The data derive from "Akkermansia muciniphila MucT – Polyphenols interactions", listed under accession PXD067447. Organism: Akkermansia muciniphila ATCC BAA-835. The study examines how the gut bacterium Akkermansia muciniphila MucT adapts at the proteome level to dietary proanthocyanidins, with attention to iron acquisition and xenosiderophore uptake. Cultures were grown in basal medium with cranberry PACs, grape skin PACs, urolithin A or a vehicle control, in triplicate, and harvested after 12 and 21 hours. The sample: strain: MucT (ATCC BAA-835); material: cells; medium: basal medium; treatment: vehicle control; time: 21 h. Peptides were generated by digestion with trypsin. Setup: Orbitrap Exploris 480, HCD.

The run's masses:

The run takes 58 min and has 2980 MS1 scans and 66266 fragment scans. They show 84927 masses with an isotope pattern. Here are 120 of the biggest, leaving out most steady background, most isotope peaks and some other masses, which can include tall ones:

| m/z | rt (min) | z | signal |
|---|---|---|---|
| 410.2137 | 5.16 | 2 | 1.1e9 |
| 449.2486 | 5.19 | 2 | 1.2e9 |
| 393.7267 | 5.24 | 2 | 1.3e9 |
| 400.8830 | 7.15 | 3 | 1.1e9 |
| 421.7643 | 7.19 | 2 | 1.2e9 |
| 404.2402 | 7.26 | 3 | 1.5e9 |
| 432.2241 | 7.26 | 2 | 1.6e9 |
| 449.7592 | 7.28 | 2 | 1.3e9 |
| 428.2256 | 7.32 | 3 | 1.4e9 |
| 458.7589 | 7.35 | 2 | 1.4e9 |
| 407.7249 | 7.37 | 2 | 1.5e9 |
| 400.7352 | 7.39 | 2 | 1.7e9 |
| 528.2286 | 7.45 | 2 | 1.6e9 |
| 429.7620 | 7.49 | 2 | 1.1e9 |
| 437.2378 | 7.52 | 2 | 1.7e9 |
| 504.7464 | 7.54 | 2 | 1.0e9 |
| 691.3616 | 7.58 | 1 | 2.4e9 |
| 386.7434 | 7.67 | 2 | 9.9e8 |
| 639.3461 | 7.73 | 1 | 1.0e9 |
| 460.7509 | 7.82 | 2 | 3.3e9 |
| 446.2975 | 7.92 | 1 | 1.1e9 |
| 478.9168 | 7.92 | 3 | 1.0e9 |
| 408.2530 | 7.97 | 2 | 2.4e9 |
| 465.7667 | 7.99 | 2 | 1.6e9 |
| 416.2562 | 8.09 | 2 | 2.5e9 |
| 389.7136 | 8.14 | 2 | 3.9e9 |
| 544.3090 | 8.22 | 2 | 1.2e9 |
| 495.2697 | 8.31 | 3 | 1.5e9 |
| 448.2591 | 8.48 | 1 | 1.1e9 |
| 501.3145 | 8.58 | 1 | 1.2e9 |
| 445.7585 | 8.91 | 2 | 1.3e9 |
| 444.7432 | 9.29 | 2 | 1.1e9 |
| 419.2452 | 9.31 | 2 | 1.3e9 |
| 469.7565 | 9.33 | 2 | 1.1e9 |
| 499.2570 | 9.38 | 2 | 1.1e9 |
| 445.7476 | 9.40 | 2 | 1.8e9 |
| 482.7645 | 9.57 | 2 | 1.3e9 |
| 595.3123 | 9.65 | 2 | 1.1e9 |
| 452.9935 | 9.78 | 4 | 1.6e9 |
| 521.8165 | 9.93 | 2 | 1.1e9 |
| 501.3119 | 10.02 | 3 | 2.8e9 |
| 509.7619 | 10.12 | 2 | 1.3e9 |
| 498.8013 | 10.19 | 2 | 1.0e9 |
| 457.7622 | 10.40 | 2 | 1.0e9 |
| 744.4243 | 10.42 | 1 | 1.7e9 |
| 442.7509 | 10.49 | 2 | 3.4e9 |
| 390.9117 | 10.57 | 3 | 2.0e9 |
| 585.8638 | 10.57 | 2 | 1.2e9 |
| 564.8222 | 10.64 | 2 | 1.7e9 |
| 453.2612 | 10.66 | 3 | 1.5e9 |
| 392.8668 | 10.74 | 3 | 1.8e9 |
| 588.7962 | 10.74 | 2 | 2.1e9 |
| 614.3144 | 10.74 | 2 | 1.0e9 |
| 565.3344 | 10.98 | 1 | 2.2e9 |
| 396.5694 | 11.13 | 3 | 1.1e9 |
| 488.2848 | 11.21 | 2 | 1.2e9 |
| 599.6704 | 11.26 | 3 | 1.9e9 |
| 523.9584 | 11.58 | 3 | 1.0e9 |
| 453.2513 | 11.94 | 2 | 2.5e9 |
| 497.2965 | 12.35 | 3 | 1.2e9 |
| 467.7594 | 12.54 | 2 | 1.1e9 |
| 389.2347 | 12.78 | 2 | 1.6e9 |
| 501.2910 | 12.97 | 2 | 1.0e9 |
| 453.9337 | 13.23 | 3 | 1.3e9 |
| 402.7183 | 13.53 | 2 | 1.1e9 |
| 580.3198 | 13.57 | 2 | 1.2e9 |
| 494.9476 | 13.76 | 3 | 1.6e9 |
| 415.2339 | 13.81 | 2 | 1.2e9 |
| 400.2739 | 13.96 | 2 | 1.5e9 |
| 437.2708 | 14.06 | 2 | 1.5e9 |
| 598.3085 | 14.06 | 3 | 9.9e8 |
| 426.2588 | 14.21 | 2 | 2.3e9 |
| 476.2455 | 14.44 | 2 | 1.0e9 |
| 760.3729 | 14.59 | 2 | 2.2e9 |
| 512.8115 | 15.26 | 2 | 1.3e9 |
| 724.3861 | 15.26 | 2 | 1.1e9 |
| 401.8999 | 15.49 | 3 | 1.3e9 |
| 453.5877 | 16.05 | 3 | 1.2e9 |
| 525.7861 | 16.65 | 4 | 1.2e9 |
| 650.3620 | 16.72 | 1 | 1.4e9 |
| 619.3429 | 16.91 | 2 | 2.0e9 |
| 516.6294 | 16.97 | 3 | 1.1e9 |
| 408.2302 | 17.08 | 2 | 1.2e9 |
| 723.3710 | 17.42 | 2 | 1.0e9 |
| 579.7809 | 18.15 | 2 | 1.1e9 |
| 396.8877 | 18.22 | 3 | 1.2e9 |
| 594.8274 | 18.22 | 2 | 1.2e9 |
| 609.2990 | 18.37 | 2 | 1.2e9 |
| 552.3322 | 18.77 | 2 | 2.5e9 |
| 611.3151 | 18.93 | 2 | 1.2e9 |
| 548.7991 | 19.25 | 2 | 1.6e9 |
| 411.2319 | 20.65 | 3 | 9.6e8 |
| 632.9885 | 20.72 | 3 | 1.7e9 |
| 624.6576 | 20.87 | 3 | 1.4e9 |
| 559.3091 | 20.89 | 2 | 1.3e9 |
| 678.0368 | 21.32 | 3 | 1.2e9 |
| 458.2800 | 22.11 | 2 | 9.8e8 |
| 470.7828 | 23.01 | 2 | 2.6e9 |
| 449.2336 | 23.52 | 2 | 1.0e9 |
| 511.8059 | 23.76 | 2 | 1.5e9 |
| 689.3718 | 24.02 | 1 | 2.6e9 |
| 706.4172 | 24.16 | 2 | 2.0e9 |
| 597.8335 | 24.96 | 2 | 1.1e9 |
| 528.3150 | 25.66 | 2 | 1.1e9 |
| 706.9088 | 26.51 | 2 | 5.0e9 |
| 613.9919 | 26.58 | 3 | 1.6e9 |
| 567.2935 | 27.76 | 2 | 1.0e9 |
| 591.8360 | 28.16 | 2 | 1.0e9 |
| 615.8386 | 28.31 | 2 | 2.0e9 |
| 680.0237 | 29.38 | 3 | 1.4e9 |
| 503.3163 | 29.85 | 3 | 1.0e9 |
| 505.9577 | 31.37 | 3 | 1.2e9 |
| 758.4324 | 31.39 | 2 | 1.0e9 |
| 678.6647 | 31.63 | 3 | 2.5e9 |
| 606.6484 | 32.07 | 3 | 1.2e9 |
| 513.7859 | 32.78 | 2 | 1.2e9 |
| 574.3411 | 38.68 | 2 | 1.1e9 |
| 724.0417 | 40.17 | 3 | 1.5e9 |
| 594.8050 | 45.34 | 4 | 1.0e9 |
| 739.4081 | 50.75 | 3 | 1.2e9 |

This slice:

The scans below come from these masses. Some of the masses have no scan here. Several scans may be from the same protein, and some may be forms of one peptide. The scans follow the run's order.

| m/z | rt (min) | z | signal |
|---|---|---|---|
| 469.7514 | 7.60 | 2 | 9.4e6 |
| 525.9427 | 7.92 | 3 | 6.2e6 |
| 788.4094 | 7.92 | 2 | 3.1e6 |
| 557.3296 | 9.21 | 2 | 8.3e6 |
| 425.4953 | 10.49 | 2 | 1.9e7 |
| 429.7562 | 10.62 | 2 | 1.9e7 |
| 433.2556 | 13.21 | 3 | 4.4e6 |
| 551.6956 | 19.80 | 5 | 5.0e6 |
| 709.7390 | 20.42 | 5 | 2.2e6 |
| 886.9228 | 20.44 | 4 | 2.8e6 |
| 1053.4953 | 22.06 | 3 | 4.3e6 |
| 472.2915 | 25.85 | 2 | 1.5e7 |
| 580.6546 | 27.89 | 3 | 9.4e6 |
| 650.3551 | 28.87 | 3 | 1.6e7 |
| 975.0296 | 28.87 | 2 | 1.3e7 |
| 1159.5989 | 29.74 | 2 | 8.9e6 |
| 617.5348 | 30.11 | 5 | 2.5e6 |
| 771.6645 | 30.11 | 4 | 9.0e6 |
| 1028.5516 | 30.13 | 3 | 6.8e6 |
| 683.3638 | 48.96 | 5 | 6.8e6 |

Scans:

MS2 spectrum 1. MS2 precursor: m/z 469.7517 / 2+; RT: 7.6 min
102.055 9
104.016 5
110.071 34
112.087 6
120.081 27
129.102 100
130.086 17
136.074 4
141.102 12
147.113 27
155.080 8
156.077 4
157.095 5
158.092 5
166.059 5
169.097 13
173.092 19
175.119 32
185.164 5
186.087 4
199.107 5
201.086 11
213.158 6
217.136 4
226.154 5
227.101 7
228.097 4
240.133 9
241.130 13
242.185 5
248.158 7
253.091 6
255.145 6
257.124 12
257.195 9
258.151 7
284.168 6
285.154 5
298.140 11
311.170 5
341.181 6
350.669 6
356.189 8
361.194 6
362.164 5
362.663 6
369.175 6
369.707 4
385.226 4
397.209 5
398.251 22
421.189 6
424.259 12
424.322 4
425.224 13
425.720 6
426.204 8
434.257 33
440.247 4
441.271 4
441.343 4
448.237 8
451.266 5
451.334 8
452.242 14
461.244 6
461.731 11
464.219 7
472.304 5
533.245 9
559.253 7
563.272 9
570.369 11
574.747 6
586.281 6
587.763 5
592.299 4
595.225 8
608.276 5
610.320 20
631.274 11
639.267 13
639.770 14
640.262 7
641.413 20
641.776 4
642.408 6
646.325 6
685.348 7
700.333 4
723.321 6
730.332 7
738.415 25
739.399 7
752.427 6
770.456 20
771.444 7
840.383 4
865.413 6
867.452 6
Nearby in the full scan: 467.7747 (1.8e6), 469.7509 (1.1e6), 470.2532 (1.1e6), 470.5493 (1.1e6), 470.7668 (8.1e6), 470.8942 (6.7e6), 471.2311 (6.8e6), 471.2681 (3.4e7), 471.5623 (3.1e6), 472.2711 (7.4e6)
Proposed peptide: AEKNTFTK
Certainty: 99%
Source protein: Alpha-1,3-galactosidase A (glaA, B2UL12)
What each peak is: y1 at 147.113; y2 at 248.158; y5 at 610.320; y6 at 738.415; y6^2 at 369.707; y7 at 867.452; b2 at 201.086; y1-H2O at 129.102; y1-NH3 at 130.086; y4-NH3^2 at 240.133; y5-H2O at 592.299; y6-NH3^2 at 361.194; y7-H2O^2 at 425.224; y7-NH3^2 at 425.720; b3-H2O at 311.170; b4-NH3 at 426.204; a2 at 173.092; parent-NH3^2 at 461.244; imm. E at 102.055; imm. F at 120.081

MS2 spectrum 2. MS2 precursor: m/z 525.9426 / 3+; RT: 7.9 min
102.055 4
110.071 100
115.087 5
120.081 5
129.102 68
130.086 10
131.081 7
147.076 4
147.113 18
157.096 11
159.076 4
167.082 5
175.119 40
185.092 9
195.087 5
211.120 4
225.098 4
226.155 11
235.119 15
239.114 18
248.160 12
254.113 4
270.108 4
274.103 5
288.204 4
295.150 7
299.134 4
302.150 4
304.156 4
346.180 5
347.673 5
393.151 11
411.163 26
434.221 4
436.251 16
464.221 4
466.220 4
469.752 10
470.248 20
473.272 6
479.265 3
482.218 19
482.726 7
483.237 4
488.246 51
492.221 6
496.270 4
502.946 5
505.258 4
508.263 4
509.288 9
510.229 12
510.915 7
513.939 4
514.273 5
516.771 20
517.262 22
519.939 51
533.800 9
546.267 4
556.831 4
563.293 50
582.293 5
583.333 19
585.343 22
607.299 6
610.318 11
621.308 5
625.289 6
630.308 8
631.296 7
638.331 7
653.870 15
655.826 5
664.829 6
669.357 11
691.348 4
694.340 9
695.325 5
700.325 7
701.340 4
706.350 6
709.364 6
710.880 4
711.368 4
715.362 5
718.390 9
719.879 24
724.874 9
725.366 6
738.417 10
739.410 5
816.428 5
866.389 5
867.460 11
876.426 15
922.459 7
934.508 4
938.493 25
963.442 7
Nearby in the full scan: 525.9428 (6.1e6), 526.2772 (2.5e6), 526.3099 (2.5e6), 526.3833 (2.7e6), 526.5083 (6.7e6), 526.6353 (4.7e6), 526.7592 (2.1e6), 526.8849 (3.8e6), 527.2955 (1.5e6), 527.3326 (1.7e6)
Compared with scan 1, this peptide measures about 637.32 Da heavier. Recurring here: scan 1's y1, y2, y5, y6 and y7.
Proposed peptide: HTGDVKAEKNTFTK
Certainty: 99%
Source protein: Alpha-1,3-galactosidase A (glaA, B2UL12)
What each peak is: y1 at 147.113; y2 at 248.160; y4 at 496.270; y5 at 610.318; y6 at 738.417; y7 at 867.460; y8 at 938.493; y8^2 at 469.752; y9^2 at 533.800; y10^2 at 583.333; y12^2 at 669.357; y13^2 at 719.879; b2 at 239.114; b4 at 411.163; b5 at 510.229; b6 at 638.331; b7 at 709.364; b12^2 at 664.829; b13^2 at 715.362; y1-H2O at 129.102; y1-NH3 at 130.086; y13-H2O^2 at 710.880; y13-NH3^2 at 711.368; b4-H2O at 393.151; b5-H2O at 492.221; b6-NH3 at 621.308; b7-H2O at 691.348; b7-H2O^2 at 346.180; b11-H2O^2 at 582.293; b12-H2O^2 at 655.826; b13-H2O^2 at 706.350; a2 at 211.120; parent-H2O^3 at 519.939; int TG-CO at 131.081; int TG at 159.076; int TGD at 274.103; imm. E at 102.055; imm. H at 110.071; imm. F at 120.081

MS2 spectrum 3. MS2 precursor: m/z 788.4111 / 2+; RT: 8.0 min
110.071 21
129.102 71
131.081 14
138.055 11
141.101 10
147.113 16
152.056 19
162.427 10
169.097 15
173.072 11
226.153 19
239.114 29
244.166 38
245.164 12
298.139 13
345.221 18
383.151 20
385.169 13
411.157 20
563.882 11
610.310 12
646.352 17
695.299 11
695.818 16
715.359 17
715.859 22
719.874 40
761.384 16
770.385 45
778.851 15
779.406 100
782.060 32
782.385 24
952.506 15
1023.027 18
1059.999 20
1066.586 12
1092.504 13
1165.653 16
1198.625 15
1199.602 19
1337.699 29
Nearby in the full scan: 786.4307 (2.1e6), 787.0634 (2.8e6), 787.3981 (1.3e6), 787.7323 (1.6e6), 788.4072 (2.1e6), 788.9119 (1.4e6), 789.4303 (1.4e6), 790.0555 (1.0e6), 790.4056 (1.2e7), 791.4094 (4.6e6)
Same neutral mass as scan 2, at another charge and at about the same time. Recurring here: scan 2's b2, b4, b13^2, y1, y5 and y13^2.
Proposed peptide: HTGDVKAEKNTFTK
Certainty: 90%
Source protein: Alpha-1,3-galactosidase A (glaA, B2UL12)
What each peak is: y1 at 147.113; y5 at 610.310; y9 at 1066.586; y10 at 1165.653; y12 at 1337.699; y13^2 at 719.874; b2 at 239.114; b4 at 411.157; b13^2 at 715.359; y1-H2O at 129.102; parent-H2O^2 at 779.406; imm. H at 110.071; b13^2 iso1 at 715.859

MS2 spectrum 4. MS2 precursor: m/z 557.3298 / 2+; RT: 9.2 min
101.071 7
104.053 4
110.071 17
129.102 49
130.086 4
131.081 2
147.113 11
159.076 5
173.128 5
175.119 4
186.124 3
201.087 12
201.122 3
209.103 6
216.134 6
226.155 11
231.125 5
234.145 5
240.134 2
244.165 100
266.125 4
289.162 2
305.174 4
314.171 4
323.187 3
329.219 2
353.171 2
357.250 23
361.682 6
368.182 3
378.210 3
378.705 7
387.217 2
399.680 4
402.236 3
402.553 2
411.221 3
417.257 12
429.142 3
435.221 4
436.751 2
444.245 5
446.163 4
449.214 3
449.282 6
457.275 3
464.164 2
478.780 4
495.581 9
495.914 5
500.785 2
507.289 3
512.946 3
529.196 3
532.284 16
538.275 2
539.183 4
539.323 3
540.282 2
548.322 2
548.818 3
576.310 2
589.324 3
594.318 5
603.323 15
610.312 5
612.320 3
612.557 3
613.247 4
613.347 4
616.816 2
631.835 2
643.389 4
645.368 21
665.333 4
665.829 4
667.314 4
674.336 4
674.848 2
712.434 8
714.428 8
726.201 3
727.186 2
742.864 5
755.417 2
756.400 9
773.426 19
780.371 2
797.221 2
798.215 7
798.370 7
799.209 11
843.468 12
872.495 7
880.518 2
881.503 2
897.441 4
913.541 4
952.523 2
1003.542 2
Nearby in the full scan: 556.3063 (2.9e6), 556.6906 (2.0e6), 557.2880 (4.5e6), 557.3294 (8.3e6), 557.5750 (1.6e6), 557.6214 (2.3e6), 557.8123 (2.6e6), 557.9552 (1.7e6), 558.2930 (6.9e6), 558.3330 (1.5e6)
Proposed peptide: not identified
Part of the spectrum fits: GKHQSEMVQLDKNR, 3+, precursor 557.29. Ions: y1 at 175.119; b2 at 186.124; y2 at 289.162; y3 at 417.257; y4 at 532.284; b5 at 538.275; y5 at 645.368; b6 at 667.314; y6 at 773.426; y7 at 872.495

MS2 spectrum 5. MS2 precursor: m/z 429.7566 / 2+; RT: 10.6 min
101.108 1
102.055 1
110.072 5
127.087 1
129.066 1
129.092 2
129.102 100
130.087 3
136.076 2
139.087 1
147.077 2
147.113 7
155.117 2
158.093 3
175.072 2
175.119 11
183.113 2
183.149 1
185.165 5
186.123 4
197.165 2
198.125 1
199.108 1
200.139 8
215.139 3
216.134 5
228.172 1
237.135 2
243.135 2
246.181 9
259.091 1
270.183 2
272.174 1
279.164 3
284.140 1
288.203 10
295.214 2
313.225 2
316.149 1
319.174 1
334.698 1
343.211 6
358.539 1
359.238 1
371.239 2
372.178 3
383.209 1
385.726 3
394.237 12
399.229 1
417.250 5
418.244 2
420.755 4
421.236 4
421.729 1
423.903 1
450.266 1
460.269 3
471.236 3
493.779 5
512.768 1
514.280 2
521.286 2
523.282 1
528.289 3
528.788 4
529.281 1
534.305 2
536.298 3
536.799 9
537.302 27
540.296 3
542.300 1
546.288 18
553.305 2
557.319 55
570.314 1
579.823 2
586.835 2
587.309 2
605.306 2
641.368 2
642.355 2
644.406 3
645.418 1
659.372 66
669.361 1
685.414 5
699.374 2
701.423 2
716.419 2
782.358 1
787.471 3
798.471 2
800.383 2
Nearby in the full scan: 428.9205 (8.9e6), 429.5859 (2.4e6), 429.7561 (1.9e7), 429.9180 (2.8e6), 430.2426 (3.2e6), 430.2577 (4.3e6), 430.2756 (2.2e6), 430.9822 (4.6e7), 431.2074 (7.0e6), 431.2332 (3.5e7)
Proposed peptide: AKLEEIR
Certainty: 99%
Source protein: Sulfatase (Amuc_0121, B2ULS2)
What each peak is: y1 at 175.119; y2 at 288.203; y3 at 417.250; y4 at 546.288; y5 at 659.372; y6 at 787.471; y6^2 at 394.237; b2 at 200.139; b3 at 313.225; y1-NH3 at 158.093; y5-H2O at 641.368; y6-NH3^2 at 385.726; b2-NH3 at 183.113; b3-H2O at 295.214; parent-H2O^2 at 420.755; int LEE at 372.178; imm. K at 101.108; imm. E at 102.055

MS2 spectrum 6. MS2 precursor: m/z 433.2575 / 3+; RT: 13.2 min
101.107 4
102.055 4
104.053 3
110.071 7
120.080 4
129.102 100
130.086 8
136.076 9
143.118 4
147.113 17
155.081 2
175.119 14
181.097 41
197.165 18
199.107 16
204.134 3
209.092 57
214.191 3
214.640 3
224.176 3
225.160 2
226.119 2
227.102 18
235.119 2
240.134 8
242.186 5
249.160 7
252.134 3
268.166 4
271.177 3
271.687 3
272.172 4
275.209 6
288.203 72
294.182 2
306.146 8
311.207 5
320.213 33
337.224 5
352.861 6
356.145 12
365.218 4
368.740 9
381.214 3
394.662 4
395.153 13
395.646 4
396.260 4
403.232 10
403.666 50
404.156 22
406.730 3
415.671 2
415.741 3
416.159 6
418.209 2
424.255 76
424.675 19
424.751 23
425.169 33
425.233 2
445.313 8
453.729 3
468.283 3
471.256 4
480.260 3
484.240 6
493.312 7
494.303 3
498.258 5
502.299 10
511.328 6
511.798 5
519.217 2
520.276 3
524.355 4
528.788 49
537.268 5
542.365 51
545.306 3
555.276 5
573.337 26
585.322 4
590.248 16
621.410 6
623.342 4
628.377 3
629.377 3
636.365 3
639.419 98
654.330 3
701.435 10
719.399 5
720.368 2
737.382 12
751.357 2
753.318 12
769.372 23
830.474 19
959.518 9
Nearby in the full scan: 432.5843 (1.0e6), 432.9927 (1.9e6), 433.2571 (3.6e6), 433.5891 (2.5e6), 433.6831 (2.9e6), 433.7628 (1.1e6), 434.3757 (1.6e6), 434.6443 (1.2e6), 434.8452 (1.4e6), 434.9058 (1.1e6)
Proposed peptide: KIPEEKAVDIR
Certainty: 90%
Source protein: Alpha-1,3-galactosidase A (glaA, B2UL12)
What each peak is: y1 at 175.119; y2 at 288.203; y3 at 403.232; y4 at 502.299; y5 at 573.337; y6 at 701.435; y7 at 830.474; y7^2 at 415.741; y8 at 959.518; y8^2 at 480.260; y9^2 at 528.788; y9^3 at 352.861; b2 at 242.186; b4 at 468.283; y2-NH3 at 271.177; y7-H2O^2 at 406.730; y8-H2O^2 at 471.256; y9-NH3^2 at 520.276; b2-H2O at 224.176; b2-NH3 at 225.160; a1 at 101.107; a2 at 214.191; int PEE at 356.145; int PEEK at 484.240; int PEEKA at 555.276; imm. E at 102.055

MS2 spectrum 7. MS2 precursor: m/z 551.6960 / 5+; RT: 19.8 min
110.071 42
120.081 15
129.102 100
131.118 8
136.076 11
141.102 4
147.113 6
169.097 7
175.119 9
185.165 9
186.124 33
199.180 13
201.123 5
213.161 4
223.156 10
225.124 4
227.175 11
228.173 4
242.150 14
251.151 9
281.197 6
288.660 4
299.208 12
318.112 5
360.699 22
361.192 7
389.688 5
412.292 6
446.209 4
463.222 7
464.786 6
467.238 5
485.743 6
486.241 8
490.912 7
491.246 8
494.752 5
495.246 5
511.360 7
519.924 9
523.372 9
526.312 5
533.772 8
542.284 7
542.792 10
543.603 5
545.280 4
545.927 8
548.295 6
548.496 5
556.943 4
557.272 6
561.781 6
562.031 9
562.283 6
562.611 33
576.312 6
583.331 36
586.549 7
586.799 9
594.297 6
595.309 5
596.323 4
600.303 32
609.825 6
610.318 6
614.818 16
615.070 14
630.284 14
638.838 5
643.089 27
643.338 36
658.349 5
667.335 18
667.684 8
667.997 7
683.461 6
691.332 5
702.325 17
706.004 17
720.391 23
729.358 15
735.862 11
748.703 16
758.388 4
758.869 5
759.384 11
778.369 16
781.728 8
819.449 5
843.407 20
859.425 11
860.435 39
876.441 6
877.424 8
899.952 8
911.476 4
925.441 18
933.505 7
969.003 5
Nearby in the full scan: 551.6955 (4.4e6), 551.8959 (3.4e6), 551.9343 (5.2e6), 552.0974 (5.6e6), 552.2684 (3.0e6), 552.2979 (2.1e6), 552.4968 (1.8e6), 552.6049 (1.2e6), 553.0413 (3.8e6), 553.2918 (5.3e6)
Proposed peptide: GKIIVKDCVLGASHDDAVNVHGTHLR
Certainty: 99%
Source protein: Alpha-1,3-galactosidase A (glaA, B2UL12)
What each peak is: y1 at 175.119; y4 at 526.312; y5 at 583.331; y6 at 720.391; y6^2 at 360.699; y8 at 933.505; y11^2 at 609.825; y12^2 at 667.335; y13^2 at 735.862; y13^3 at 490.912; y14^3 at 519.924; y15^3 at 543.603; y16^2 at 843.407; y16^3 at 562.611; y17^2 at 899.952; y17^3 at 600.303; y20^3 at 706.004; y21^3 at 748.703; y22^3 at 781.728; b2 at 186.124; b3 at 299.208; b4 at 412.292; b5 at 511.360; b18^2 at 911.476; b2-NH3 at 169.097; b3-H2O at 281.197; b3-H2O^2 at 141.102; parent-NH3^5 at 548.295; int LGA at 242.150; int DCV at 318.112; int VKDC at 446.209; imm. H at 110.071; y13^3 iso1 at 491.246; parent-NH3^5 iso1 at 548.496
Likely also present: HITDYVFSDSKGER, 3+, precursor 551.93. Ions: b2 at 251.151; y5 at 576.312; b5 at 630.284; y6 at 691.332; b6 at 729.358; y7 at 778.369; y8 at 925.441

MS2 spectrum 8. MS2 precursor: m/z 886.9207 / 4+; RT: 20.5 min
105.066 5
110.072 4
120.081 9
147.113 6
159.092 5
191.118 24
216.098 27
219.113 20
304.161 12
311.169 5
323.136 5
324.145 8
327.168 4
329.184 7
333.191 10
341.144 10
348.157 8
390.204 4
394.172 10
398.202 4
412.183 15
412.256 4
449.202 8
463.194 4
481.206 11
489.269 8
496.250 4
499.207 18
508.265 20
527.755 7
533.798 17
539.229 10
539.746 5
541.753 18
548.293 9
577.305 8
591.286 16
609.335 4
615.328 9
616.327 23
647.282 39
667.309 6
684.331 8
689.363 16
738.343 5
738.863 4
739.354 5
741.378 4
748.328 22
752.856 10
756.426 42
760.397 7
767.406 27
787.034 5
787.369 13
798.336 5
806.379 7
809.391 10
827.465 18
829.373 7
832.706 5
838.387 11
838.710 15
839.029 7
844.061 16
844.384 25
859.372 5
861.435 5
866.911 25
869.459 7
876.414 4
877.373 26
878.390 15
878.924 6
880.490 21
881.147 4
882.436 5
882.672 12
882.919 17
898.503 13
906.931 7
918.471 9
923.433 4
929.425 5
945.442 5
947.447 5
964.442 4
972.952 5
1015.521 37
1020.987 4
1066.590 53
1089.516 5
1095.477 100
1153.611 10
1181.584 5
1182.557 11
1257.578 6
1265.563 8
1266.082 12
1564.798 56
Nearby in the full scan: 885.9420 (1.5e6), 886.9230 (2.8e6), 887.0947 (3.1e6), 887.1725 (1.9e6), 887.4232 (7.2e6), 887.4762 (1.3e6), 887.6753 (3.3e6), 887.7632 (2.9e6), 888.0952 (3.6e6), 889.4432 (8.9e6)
Proposed peptide: TERTQSAGNHVWHIDPDKGNDGNPGTAPSTAWK
Certainty: 99%
Source protein: Alpha-1,3-galactosidase A (glaA, B2UL12)
What each peak is: y1 at 147.113; y2 at 333.191; y6 at 689.363; y7 at 760.397; y9 at 918.471; y10 at 1015.521; y10^2 at 508.265; y18^2 at 906.931; y19^2 at 964.442; y20^2 at 1020.987; y21^2 at 1089.516; y22^2 at 1182.557; b9 at 945.442; b10^2 at 541.753; b11^2 at 591.286; b12^2 at 684.331; b13^2 at 752.856; b14^2 at 809.391; b15^2 at 866.911; b17^2 at 972.952; b21^3 at 787.034; b23^3 at 844.061; b24^3 at 876.414; parent-NH3^4 at 882.672; int SAG at 216.098; int PGTA at 327.168; int PDKG at 398.202; imm. H at 110.072; imm. W at 159.092; b21^3 iso1 at 787.369; parent-NH3^4 iso1 at 882.919

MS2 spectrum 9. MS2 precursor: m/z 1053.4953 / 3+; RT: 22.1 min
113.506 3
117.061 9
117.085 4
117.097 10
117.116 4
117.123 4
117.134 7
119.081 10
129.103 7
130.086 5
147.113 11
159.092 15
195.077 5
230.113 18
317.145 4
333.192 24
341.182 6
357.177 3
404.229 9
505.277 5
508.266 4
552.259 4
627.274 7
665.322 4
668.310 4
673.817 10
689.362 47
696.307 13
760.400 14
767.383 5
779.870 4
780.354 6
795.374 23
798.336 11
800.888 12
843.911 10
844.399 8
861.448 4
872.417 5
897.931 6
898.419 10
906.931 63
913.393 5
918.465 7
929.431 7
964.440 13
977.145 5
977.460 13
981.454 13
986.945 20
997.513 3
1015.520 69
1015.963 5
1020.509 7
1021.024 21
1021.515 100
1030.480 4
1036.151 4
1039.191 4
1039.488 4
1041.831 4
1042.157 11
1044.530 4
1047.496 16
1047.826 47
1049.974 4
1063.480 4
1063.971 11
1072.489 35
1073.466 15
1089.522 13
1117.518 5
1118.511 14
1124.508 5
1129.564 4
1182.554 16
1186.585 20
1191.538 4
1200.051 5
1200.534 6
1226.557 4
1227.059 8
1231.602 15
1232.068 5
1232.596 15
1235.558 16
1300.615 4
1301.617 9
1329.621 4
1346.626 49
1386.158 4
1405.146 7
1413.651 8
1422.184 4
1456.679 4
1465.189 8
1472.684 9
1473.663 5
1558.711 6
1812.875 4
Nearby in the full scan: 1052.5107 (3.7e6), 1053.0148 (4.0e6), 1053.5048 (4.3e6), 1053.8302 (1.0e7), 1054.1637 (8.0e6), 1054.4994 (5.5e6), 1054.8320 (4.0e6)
Relative to scan 8, this peptide measures about 386.19 Da lighter. The peaks in common include that scan's y7, y9, y10, y10^2, y18^2, y19^2, y21^2 and y22^2. Moved by the same mass, divided by the ion's charge: that scan's b15^2 to 673.817 (b12^2 here).
Proposed peptide: TQSAGNHVWHIDPDKGNDGNPGTAPSTAWK
Certainty: 99%
Source protein: Alpha-1,3-galactosidase A (glaA, B2UL12)
What each peak is: y1 at 147.113; y2 at 333.192; y3 at 404.229; y4 at 505.277; y6 at 689.362; y7 at 760.400; y8 at 861.448; y9 at 918.465; y10 at 1015.520; y10^2 at 508.266; y11 at 1129.564; y12 at 1186.585; y13 at 1301.617; y15 at 1472.684; y16^2 at 800.888; y18 at 1812.875; y18^2 at 906.931; y19^2 at 964.440; y21^2 at 1089.522; y22^2 at 1182.554; y24^2 at 1300.615; y26^2 at 1386.158; y28^2 at 1465.189; b2 at 230.113; b3 at 317.145; b7 at 696.307; b8 at 795.374; b9 at 981.454; b10 at 1118.511; b11 at 1231.602; b12 at 1346.626; b12^2 at 673.817; b14 at 1558.711; b15^2 at 843.911; b16^2 at 872.417; b17^2 at 929.431; b18^2 at 986.945; b20^2 at 1072.489; b23^2 at 1200.051; b24^2 at 1235.558; b28^2 at 1413.651; y1-H2O at 129.103; y1-NH3 at 130.086; y10-H2O at 997.513; y18-H2O^2 at 897.931; y18-NH3^2 at 898.419; y28-NH3^2 at 1456.679; b20-H2O^2 at 1063.480; b20-NH3^2 at 1063.971; b23-NH3^2 at 1191.538; b24-H2O^2 at 1226.557; b24-NH3^2 at 1227.059; b28-NH3^2 at 1405.146; a7 at 668.310; a8 at 767.383; parent-H2O^3 at 1047.496; parent-NH3^3 at 1047.826; int PDK at 341.182; int TAPS at 357.177; int WHID at 552.259; int PDKGND at 627.274; imm. W at 159.092; b11 iso1 at 1232.596

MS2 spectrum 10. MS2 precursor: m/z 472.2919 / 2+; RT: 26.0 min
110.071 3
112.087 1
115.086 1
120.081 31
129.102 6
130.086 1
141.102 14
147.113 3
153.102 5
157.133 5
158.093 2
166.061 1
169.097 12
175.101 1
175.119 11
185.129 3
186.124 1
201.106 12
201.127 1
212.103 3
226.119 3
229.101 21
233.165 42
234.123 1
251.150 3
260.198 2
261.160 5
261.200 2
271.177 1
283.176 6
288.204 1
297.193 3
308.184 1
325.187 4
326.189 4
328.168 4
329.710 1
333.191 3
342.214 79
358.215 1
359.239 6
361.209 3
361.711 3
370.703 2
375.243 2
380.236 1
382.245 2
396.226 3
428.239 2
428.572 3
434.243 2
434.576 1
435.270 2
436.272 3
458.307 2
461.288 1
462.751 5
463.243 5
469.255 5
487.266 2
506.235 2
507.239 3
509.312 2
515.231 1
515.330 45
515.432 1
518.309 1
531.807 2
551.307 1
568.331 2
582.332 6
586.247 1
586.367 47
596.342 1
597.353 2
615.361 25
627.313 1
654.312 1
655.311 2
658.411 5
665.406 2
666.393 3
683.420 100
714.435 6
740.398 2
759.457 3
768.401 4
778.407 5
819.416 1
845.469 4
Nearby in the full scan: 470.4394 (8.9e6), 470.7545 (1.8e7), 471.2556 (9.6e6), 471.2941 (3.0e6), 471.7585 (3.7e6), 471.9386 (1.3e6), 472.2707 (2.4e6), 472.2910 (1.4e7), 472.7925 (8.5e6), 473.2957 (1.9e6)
Proposed peptide: FIPAGVAIR
Certainty: 99%
Source protein: Sulfatase (Amuc_0121, B2ULS2)
What each peak is: y1 at 175.119; y2 at 288.204; y3 at 359.239; y4 at 458.307; y5 at 515.330; y6 at 586.367; y7 at 683.420; y7^2 at 342.214; b2 at 261.160; b3 at 358.215; y1-NH3 at 158.093; y2-NH3 at 271.177; y7-NH3 at 666.393; a2 at 233.165; int PA-CO at 141.102; int AI-CO at 157.133; int PA at 169.097; int AI at 185.129; int PAG at 226.119; int PAGV at 325.187; int PAGVA at 396.226; int PAGVAI at 509.312; imm. R-NH3 at 112.087; imm. F at 120.081

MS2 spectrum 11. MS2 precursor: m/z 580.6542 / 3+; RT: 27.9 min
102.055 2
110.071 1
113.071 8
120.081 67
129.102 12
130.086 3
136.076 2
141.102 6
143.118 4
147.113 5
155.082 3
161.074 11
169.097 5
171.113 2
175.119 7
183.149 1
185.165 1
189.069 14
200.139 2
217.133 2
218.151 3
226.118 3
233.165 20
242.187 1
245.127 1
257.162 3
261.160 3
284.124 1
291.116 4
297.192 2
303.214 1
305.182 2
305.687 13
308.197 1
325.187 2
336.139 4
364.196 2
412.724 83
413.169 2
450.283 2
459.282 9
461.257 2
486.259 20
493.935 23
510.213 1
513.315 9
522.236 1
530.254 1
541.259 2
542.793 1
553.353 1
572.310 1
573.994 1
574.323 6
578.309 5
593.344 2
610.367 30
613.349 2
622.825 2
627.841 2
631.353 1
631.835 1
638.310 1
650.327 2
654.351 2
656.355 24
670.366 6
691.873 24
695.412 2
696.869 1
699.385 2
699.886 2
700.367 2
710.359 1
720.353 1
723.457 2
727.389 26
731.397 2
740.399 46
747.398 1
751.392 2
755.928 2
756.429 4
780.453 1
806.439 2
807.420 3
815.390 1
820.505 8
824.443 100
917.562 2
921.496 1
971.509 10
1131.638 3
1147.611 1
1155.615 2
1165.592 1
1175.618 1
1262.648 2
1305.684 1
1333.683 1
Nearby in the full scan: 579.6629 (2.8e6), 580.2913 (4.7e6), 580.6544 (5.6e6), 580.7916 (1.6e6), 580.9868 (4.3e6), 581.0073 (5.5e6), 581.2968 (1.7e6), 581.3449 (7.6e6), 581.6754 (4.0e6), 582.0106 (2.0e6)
Against scan 10, the neutral mass is about 796.37 Da heavier. Recurring here: that scan's b2. Moved by the same mass, divided by the ion's charge: that scan's y3 to 1155.615 (y12 here), y7^2 to 740.399 (y16^2 here).
Proposed peptide: FIPAGVAIRDGIN[-17.0265]GASAK
Certainty: 70%
Could also be: anything else - 30%
Source protein: Sulfatase (Amuc_0121, B2ULS2), if the peptide is right
What each peak is: y1 at 147.113; y2 at 218.151; y3 at 305.182; y6 at 530.254; y8 at 700.367; y9 at 815.390; y11^2 at 542.793; y12 at 1155.615; y12^2 at 578.309; y13^2 at 627.841; y14^2 at 656.355; y15^2 at 691.873; y16^2 at 740.399; y16^3 at 493.935; b2 at 261.160; b13^2 at 654.351; y1-H2O at 129.102; y1-NH3 at 130.086; y2-H2O at 200.139; y16-H2O^2 at 731.397; a2 at 233.165; int PAG at 226.118; int PAGV at 325.187; imm. F at 120.081

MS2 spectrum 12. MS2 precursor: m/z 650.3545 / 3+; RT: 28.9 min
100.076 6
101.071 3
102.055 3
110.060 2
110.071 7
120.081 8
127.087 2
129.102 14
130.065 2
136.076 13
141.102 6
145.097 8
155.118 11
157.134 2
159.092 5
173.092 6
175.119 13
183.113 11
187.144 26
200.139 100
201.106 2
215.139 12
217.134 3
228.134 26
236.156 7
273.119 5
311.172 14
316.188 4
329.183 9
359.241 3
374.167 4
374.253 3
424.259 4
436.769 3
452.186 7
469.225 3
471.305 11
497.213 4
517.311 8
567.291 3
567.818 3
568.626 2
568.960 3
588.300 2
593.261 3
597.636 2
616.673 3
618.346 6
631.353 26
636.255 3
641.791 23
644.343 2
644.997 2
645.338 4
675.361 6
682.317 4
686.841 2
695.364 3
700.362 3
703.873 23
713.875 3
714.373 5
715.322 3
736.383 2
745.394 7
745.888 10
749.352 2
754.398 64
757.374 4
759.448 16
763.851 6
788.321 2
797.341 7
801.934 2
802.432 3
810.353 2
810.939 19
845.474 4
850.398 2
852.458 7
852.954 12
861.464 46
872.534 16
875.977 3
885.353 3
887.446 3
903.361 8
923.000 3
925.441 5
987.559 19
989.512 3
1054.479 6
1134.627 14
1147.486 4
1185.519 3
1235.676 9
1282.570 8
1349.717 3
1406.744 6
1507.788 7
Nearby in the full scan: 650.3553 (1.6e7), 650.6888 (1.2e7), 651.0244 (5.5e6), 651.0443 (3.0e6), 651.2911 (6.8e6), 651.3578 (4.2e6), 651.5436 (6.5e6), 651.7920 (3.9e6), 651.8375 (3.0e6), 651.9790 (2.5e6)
Proposed peptide: NITITGNTFDLKNGTAIR
Certainty: 99%
Source protein: Alpha-1,3-galactosidase A (glaA, B2UL12)
What each peak is: y1 at 175.119; y3 at 359.241; y5 at 517.311; y6 at 631.353; y7 at 759.448; y8 at 872.534; y8^2 at 436.769; y9 at 987.559; y10 at 1134.627; y10^2 at 567.818; y11 at 1235.676; y11^2 at 618.346; y12 at 1349.717; y12^2 at 675.361; y13 at 1406.744; y13^2 at 703.873; y14 at 1507.788; y14^2 at 754.398; y15^2 at 810.939; y16^2 at 861.464; b2 at 228.134; b3 at 329.183; b7 at 714.373; b14^2 at 745.394; y13-NH3^2 at 695.364; y14-NH3^2 at 745.888; y15-H2O^2 at 801.934; y15-NH3^2 at 802.432; y16-H2O^2 at 852.458; y16-NH3^2 at 852.954; b3-H2O at 311.172; b4-H2O at 424.259; b14-H2O^2 at 736.383; a2 at 200.139; int IT-CO at 187.144; int IT at 215.139; int TGN at 273.119; int TIT at 316.188; int TGNT at 374.167; imm. F at 120.081
Likely also present: ATPDFHYQDPFPMEKDDTQYR, 4+, precursor 651.04. Ions: b2 at 173.092; y4 at 567.291; y5 at 682.317; y6 at 797.341; y7 at 925.441; y8 at 1054.479; y9 at 1185.519; y10 at 1282.570

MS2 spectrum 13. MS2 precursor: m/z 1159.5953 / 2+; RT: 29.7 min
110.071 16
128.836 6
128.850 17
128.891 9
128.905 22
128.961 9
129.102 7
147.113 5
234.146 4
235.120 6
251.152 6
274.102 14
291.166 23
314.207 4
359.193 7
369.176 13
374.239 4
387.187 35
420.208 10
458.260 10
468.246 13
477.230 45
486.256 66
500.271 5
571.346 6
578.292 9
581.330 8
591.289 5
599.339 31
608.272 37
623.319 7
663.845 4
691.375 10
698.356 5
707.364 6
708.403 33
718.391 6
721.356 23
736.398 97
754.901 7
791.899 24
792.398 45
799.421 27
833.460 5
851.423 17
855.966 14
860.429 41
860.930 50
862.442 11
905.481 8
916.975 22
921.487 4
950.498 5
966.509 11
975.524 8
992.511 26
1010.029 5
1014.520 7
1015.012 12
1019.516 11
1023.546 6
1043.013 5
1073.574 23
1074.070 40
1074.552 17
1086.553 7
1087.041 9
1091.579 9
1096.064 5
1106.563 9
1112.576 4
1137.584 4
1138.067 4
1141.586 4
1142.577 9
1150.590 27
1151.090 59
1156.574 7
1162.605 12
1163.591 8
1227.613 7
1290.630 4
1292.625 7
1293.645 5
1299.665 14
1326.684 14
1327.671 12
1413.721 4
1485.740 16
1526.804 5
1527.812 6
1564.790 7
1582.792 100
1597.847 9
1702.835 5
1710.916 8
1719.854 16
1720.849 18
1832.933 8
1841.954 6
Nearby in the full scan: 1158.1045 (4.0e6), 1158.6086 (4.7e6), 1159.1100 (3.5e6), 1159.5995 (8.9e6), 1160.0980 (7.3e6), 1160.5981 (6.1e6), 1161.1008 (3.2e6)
Proposed peptide: GDTLVIHPGEHAVSLALMGEGSK
Certainty: 99%
Source protein: Alpha-1,3-galactosidase A (glaA, B2UL12)
What each peak is: y1 at 147.113; y2 at 234.146; y3 at 291.166; y4 at 420.208; y5 at 477.230; y6 at 608.272; y7 at 721.356; y8 at 792.398; y9 at 905.481; y10 at 992.511; y11 at 1091.579; y12 at 1162.605; y13 at 1299.665; y15 at 1485.740; y16 at 1582.792; y16^2 at 791.899; y17 at 1719.854; y17^2 at 860.429; y18 at 1832.933; y18^2 at 916.975; y19^2 at 966.509; y21^2 at 1073.574; b3 at 274.102; b4 at 387.187; b5 at 486.256; b6 at 599.339; b7 at 736.398; b8 at 833.460; b10 at 1019.516; b11 at 1156.574; b12 at 1227.613; b13 at 1326.684; b13^2 at 663.845; b14 at 1413.721; b14^2 at 707.364; b15 at 1526.804; b16 at 1597.847; b16^2 at 799.421; b17 at 1710.916; b17^2 at 855.966; b18 at 1841.954; b18^2 at 921.487; b20^2 at 1014.520; b21^2 at 1043.013; b22^2 at 1086.553; y1-H2O at 129.102; y11-NH3 at 1074.552; y16-H2O at 1564.790; y17-NH3 at 1702.835; y17-H2O^2 at 851.423; b4-H2O at 369.176; b5-H2O at 468.246; b6-H2O at 581.330; b7-H2O at 718.391; b14-H2O^2 at 698.356; b15-H2O^2 at 754.901; a4 at 359.193; a5 at 458.260; a6 at 571.346; a7 at 708.403; parent-H2O^2 at 1150.590; parent-NH3^2 at 1151.090; int HP at 235.120; int IH at 251.152; int TLV at 314.207; int PGEHAV at 591.289; imm. H at 110.071; y17^2 iso1 at 860.930; y21^2 iso1 at 1074.070; b15 iso1 at 1527.812; y17 iso1 at 1720.849

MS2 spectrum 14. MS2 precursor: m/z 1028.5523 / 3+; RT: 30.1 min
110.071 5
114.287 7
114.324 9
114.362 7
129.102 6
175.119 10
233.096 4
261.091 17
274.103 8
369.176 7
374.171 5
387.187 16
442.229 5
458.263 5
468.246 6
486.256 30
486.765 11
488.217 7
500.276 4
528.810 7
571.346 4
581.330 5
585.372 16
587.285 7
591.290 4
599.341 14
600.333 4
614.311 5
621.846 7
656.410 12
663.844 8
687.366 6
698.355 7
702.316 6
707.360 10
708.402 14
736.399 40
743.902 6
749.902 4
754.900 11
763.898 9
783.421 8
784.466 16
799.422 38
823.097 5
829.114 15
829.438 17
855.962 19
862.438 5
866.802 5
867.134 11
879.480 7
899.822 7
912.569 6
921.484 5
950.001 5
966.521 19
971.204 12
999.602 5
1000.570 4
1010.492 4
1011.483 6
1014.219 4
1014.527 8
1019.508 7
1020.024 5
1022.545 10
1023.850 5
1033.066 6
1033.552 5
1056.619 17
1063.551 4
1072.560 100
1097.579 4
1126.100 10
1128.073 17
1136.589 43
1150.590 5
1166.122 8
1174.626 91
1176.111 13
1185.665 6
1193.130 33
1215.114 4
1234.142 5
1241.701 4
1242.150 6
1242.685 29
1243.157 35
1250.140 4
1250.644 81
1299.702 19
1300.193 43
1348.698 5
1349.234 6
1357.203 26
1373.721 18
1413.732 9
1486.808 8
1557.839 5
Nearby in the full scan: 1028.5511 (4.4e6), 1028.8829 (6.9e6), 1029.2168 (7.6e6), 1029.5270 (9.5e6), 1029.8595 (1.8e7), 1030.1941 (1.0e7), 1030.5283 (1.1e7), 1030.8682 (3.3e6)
Relative to scan 13, the neutral mass is about 765.46 Da heavier. The peaks in common include that scan's b7, b10, b13^2, b14^2, b16^2, b17^2, b18^2 and b20^2. Shifted by that mass: scan 13's y1 to 912.569 (y8 here), y2 to 999.602 (y9 here), y3 to 1056.619 (y10 here), y4 to 1185.665 (y11 here), y5 to 1242.685 (y12 here).
Proposed peptide: GDTLVIHPGEHAVSLALMGEGSKQAPVTIR
Certainty: 99%
Source protein: Alpha-1,3-galactosidase A (glaA, B2UL12)
What each peak is: y1 at 175.119; y5 at 585.372; y6 at 656.410; y7 at 784.466; y8 at 912.569; y9 at 999.602; y10 at 1056.619; y10^2 at 528.810; y11 at 1185.665; y12 at 1242.685; y12^2 at 621.846; y13 at 1373.721; y13^2 at 687.366; y14 at 1486.808; y14^2 at 743.902; y15 at 1557.839; y17^2 at 879.480; y20^2 at 1033.066; y21^2 at 1097.579; y22^2 at 1126.100; y23^2 at 1174.626; y24^2 at 1243.157; y25^2 at 1299.702; y26^2 at 1349.234; y28^3 at 971.204; b3 at 274.103; b4 at 387.187; b5 at 486.256; b6 at 599.341; b7 at 736.399; b10 at 1019.508; b12^2 at 614.311; b13^2 at 663.844; b14^2 at 707.360; b15^2 at 763.898; b16^2 at 799.422; b17^2 at 855.962; b18^2 at 921.484; b19^2 at 950.001; b20^2 at 1014.527; b23^2 at 1150.590; b25^2 at 1250.140; y23-NH3^2 at 1166.122; y24-H2O^2 at 1234.142; b4-H2O at 369.176; b5-H2O at 468.246; b6-H2O at 581.330; b14-H2O^2 at 698.355; b15-H2O^2 at 754.900; a5 at 458.263; a6 at 571.346; a7 at 708.402; parent-H2O^3 at 1022.545; int PGEHAV at 591.290; imm. H at 110.071; y25^2 iso1 at 1300.193

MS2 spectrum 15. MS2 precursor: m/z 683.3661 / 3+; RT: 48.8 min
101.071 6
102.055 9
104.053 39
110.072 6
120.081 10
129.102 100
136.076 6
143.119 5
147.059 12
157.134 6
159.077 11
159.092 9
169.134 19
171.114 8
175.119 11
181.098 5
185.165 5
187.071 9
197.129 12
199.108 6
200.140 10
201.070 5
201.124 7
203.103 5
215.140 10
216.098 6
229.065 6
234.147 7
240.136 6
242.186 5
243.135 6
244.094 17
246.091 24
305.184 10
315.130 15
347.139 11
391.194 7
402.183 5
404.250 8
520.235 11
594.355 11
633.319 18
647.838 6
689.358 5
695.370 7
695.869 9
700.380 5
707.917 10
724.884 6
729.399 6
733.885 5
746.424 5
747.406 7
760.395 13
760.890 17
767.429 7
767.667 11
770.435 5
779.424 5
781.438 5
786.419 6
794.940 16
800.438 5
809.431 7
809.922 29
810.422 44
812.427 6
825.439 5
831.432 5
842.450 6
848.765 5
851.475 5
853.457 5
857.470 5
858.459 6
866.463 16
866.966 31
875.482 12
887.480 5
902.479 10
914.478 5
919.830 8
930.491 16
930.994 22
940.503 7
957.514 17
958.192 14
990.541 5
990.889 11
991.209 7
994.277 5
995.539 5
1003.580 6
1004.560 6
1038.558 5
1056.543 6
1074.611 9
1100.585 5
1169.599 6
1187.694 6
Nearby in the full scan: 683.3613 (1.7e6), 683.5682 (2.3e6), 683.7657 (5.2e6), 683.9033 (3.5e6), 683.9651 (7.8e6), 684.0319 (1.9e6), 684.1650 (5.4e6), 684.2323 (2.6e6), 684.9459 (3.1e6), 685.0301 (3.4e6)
Proposed peptide: unknown

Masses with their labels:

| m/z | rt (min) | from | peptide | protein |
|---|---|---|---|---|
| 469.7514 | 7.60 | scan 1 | AEKNTFTK | glaA |
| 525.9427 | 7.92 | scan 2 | HTGDVKAEKNTFTK | glaA |
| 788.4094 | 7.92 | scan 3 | HTGDVKAEKNTFTK | glaA |
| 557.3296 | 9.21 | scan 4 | unassigned | - |
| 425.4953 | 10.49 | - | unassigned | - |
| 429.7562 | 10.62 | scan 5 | AKLEEIR | Sulfatase (B2ULS2) |
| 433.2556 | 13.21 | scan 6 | KIPEEKAVDIR | glaA |
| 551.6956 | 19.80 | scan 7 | GKIIVKDCVLGASHDDAVNVHGTHLR | glaA |
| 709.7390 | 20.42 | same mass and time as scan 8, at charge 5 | TERTQSAGNHVWHIDPDKGNDGNPGTAPSTAWK | glaA |
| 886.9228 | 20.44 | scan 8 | TERTQSAGNHVWHIDPDKGNDGNPGTAPSTAWK | glaA |
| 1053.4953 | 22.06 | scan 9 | TQSAGNHVWHIDPDKGNDGNPGTAPSTAWK | glaA |
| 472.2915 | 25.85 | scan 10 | FIPAGVAIR | Sulfatase (B2ULS2) |
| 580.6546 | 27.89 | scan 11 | FIPAGVAIRDGIN[-17.0265]GASAK (uncertain) | Sulfatase (B2ULS2), if the peptide is right |
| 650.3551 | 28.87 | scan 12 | NITITGNTFDLKNGTAIR | glaA |
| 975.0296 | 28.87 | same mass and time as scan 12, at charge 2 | NITITGNTFDLKNGTAIR | glaA |
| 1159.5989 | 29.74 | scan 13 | GDTLVIHPGEHAVSLALMGEGSK | glaA |
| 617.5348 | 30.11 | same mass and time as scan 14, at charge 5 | GDTLVIHPGEHAVSLALMGEGSKQAPVTIR | glaA |
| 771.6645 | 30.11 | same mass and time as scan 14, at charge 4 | GDTLVIHPGEHAVSLALMGEGSKQAPVTIR | glaA |
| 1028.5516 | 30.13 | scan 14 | GDTLVIHPGEHAVSLALMGEGSKQAPVTIR | glaA |
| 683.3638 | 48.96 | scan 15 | unassigned | - |

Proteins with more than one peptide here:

- Scans 1, 2, 3, 6, 7, 8, 9, 12, 13 and 14: 9 peptides of Alpha-1,3-galactosidase A (glaA, B2UL12). These scans cover residues 28-60, 73-102, 352-377, 549-566, 569-582 and 586-596 of its 596 residues.
- Scans 5 and 10: 2 peptides of Sulfatase (Amuc_0121, B2ULS2). These scans cover residues 450-458 and 503-509 of its 526 residues. Scan 11 may belong here too.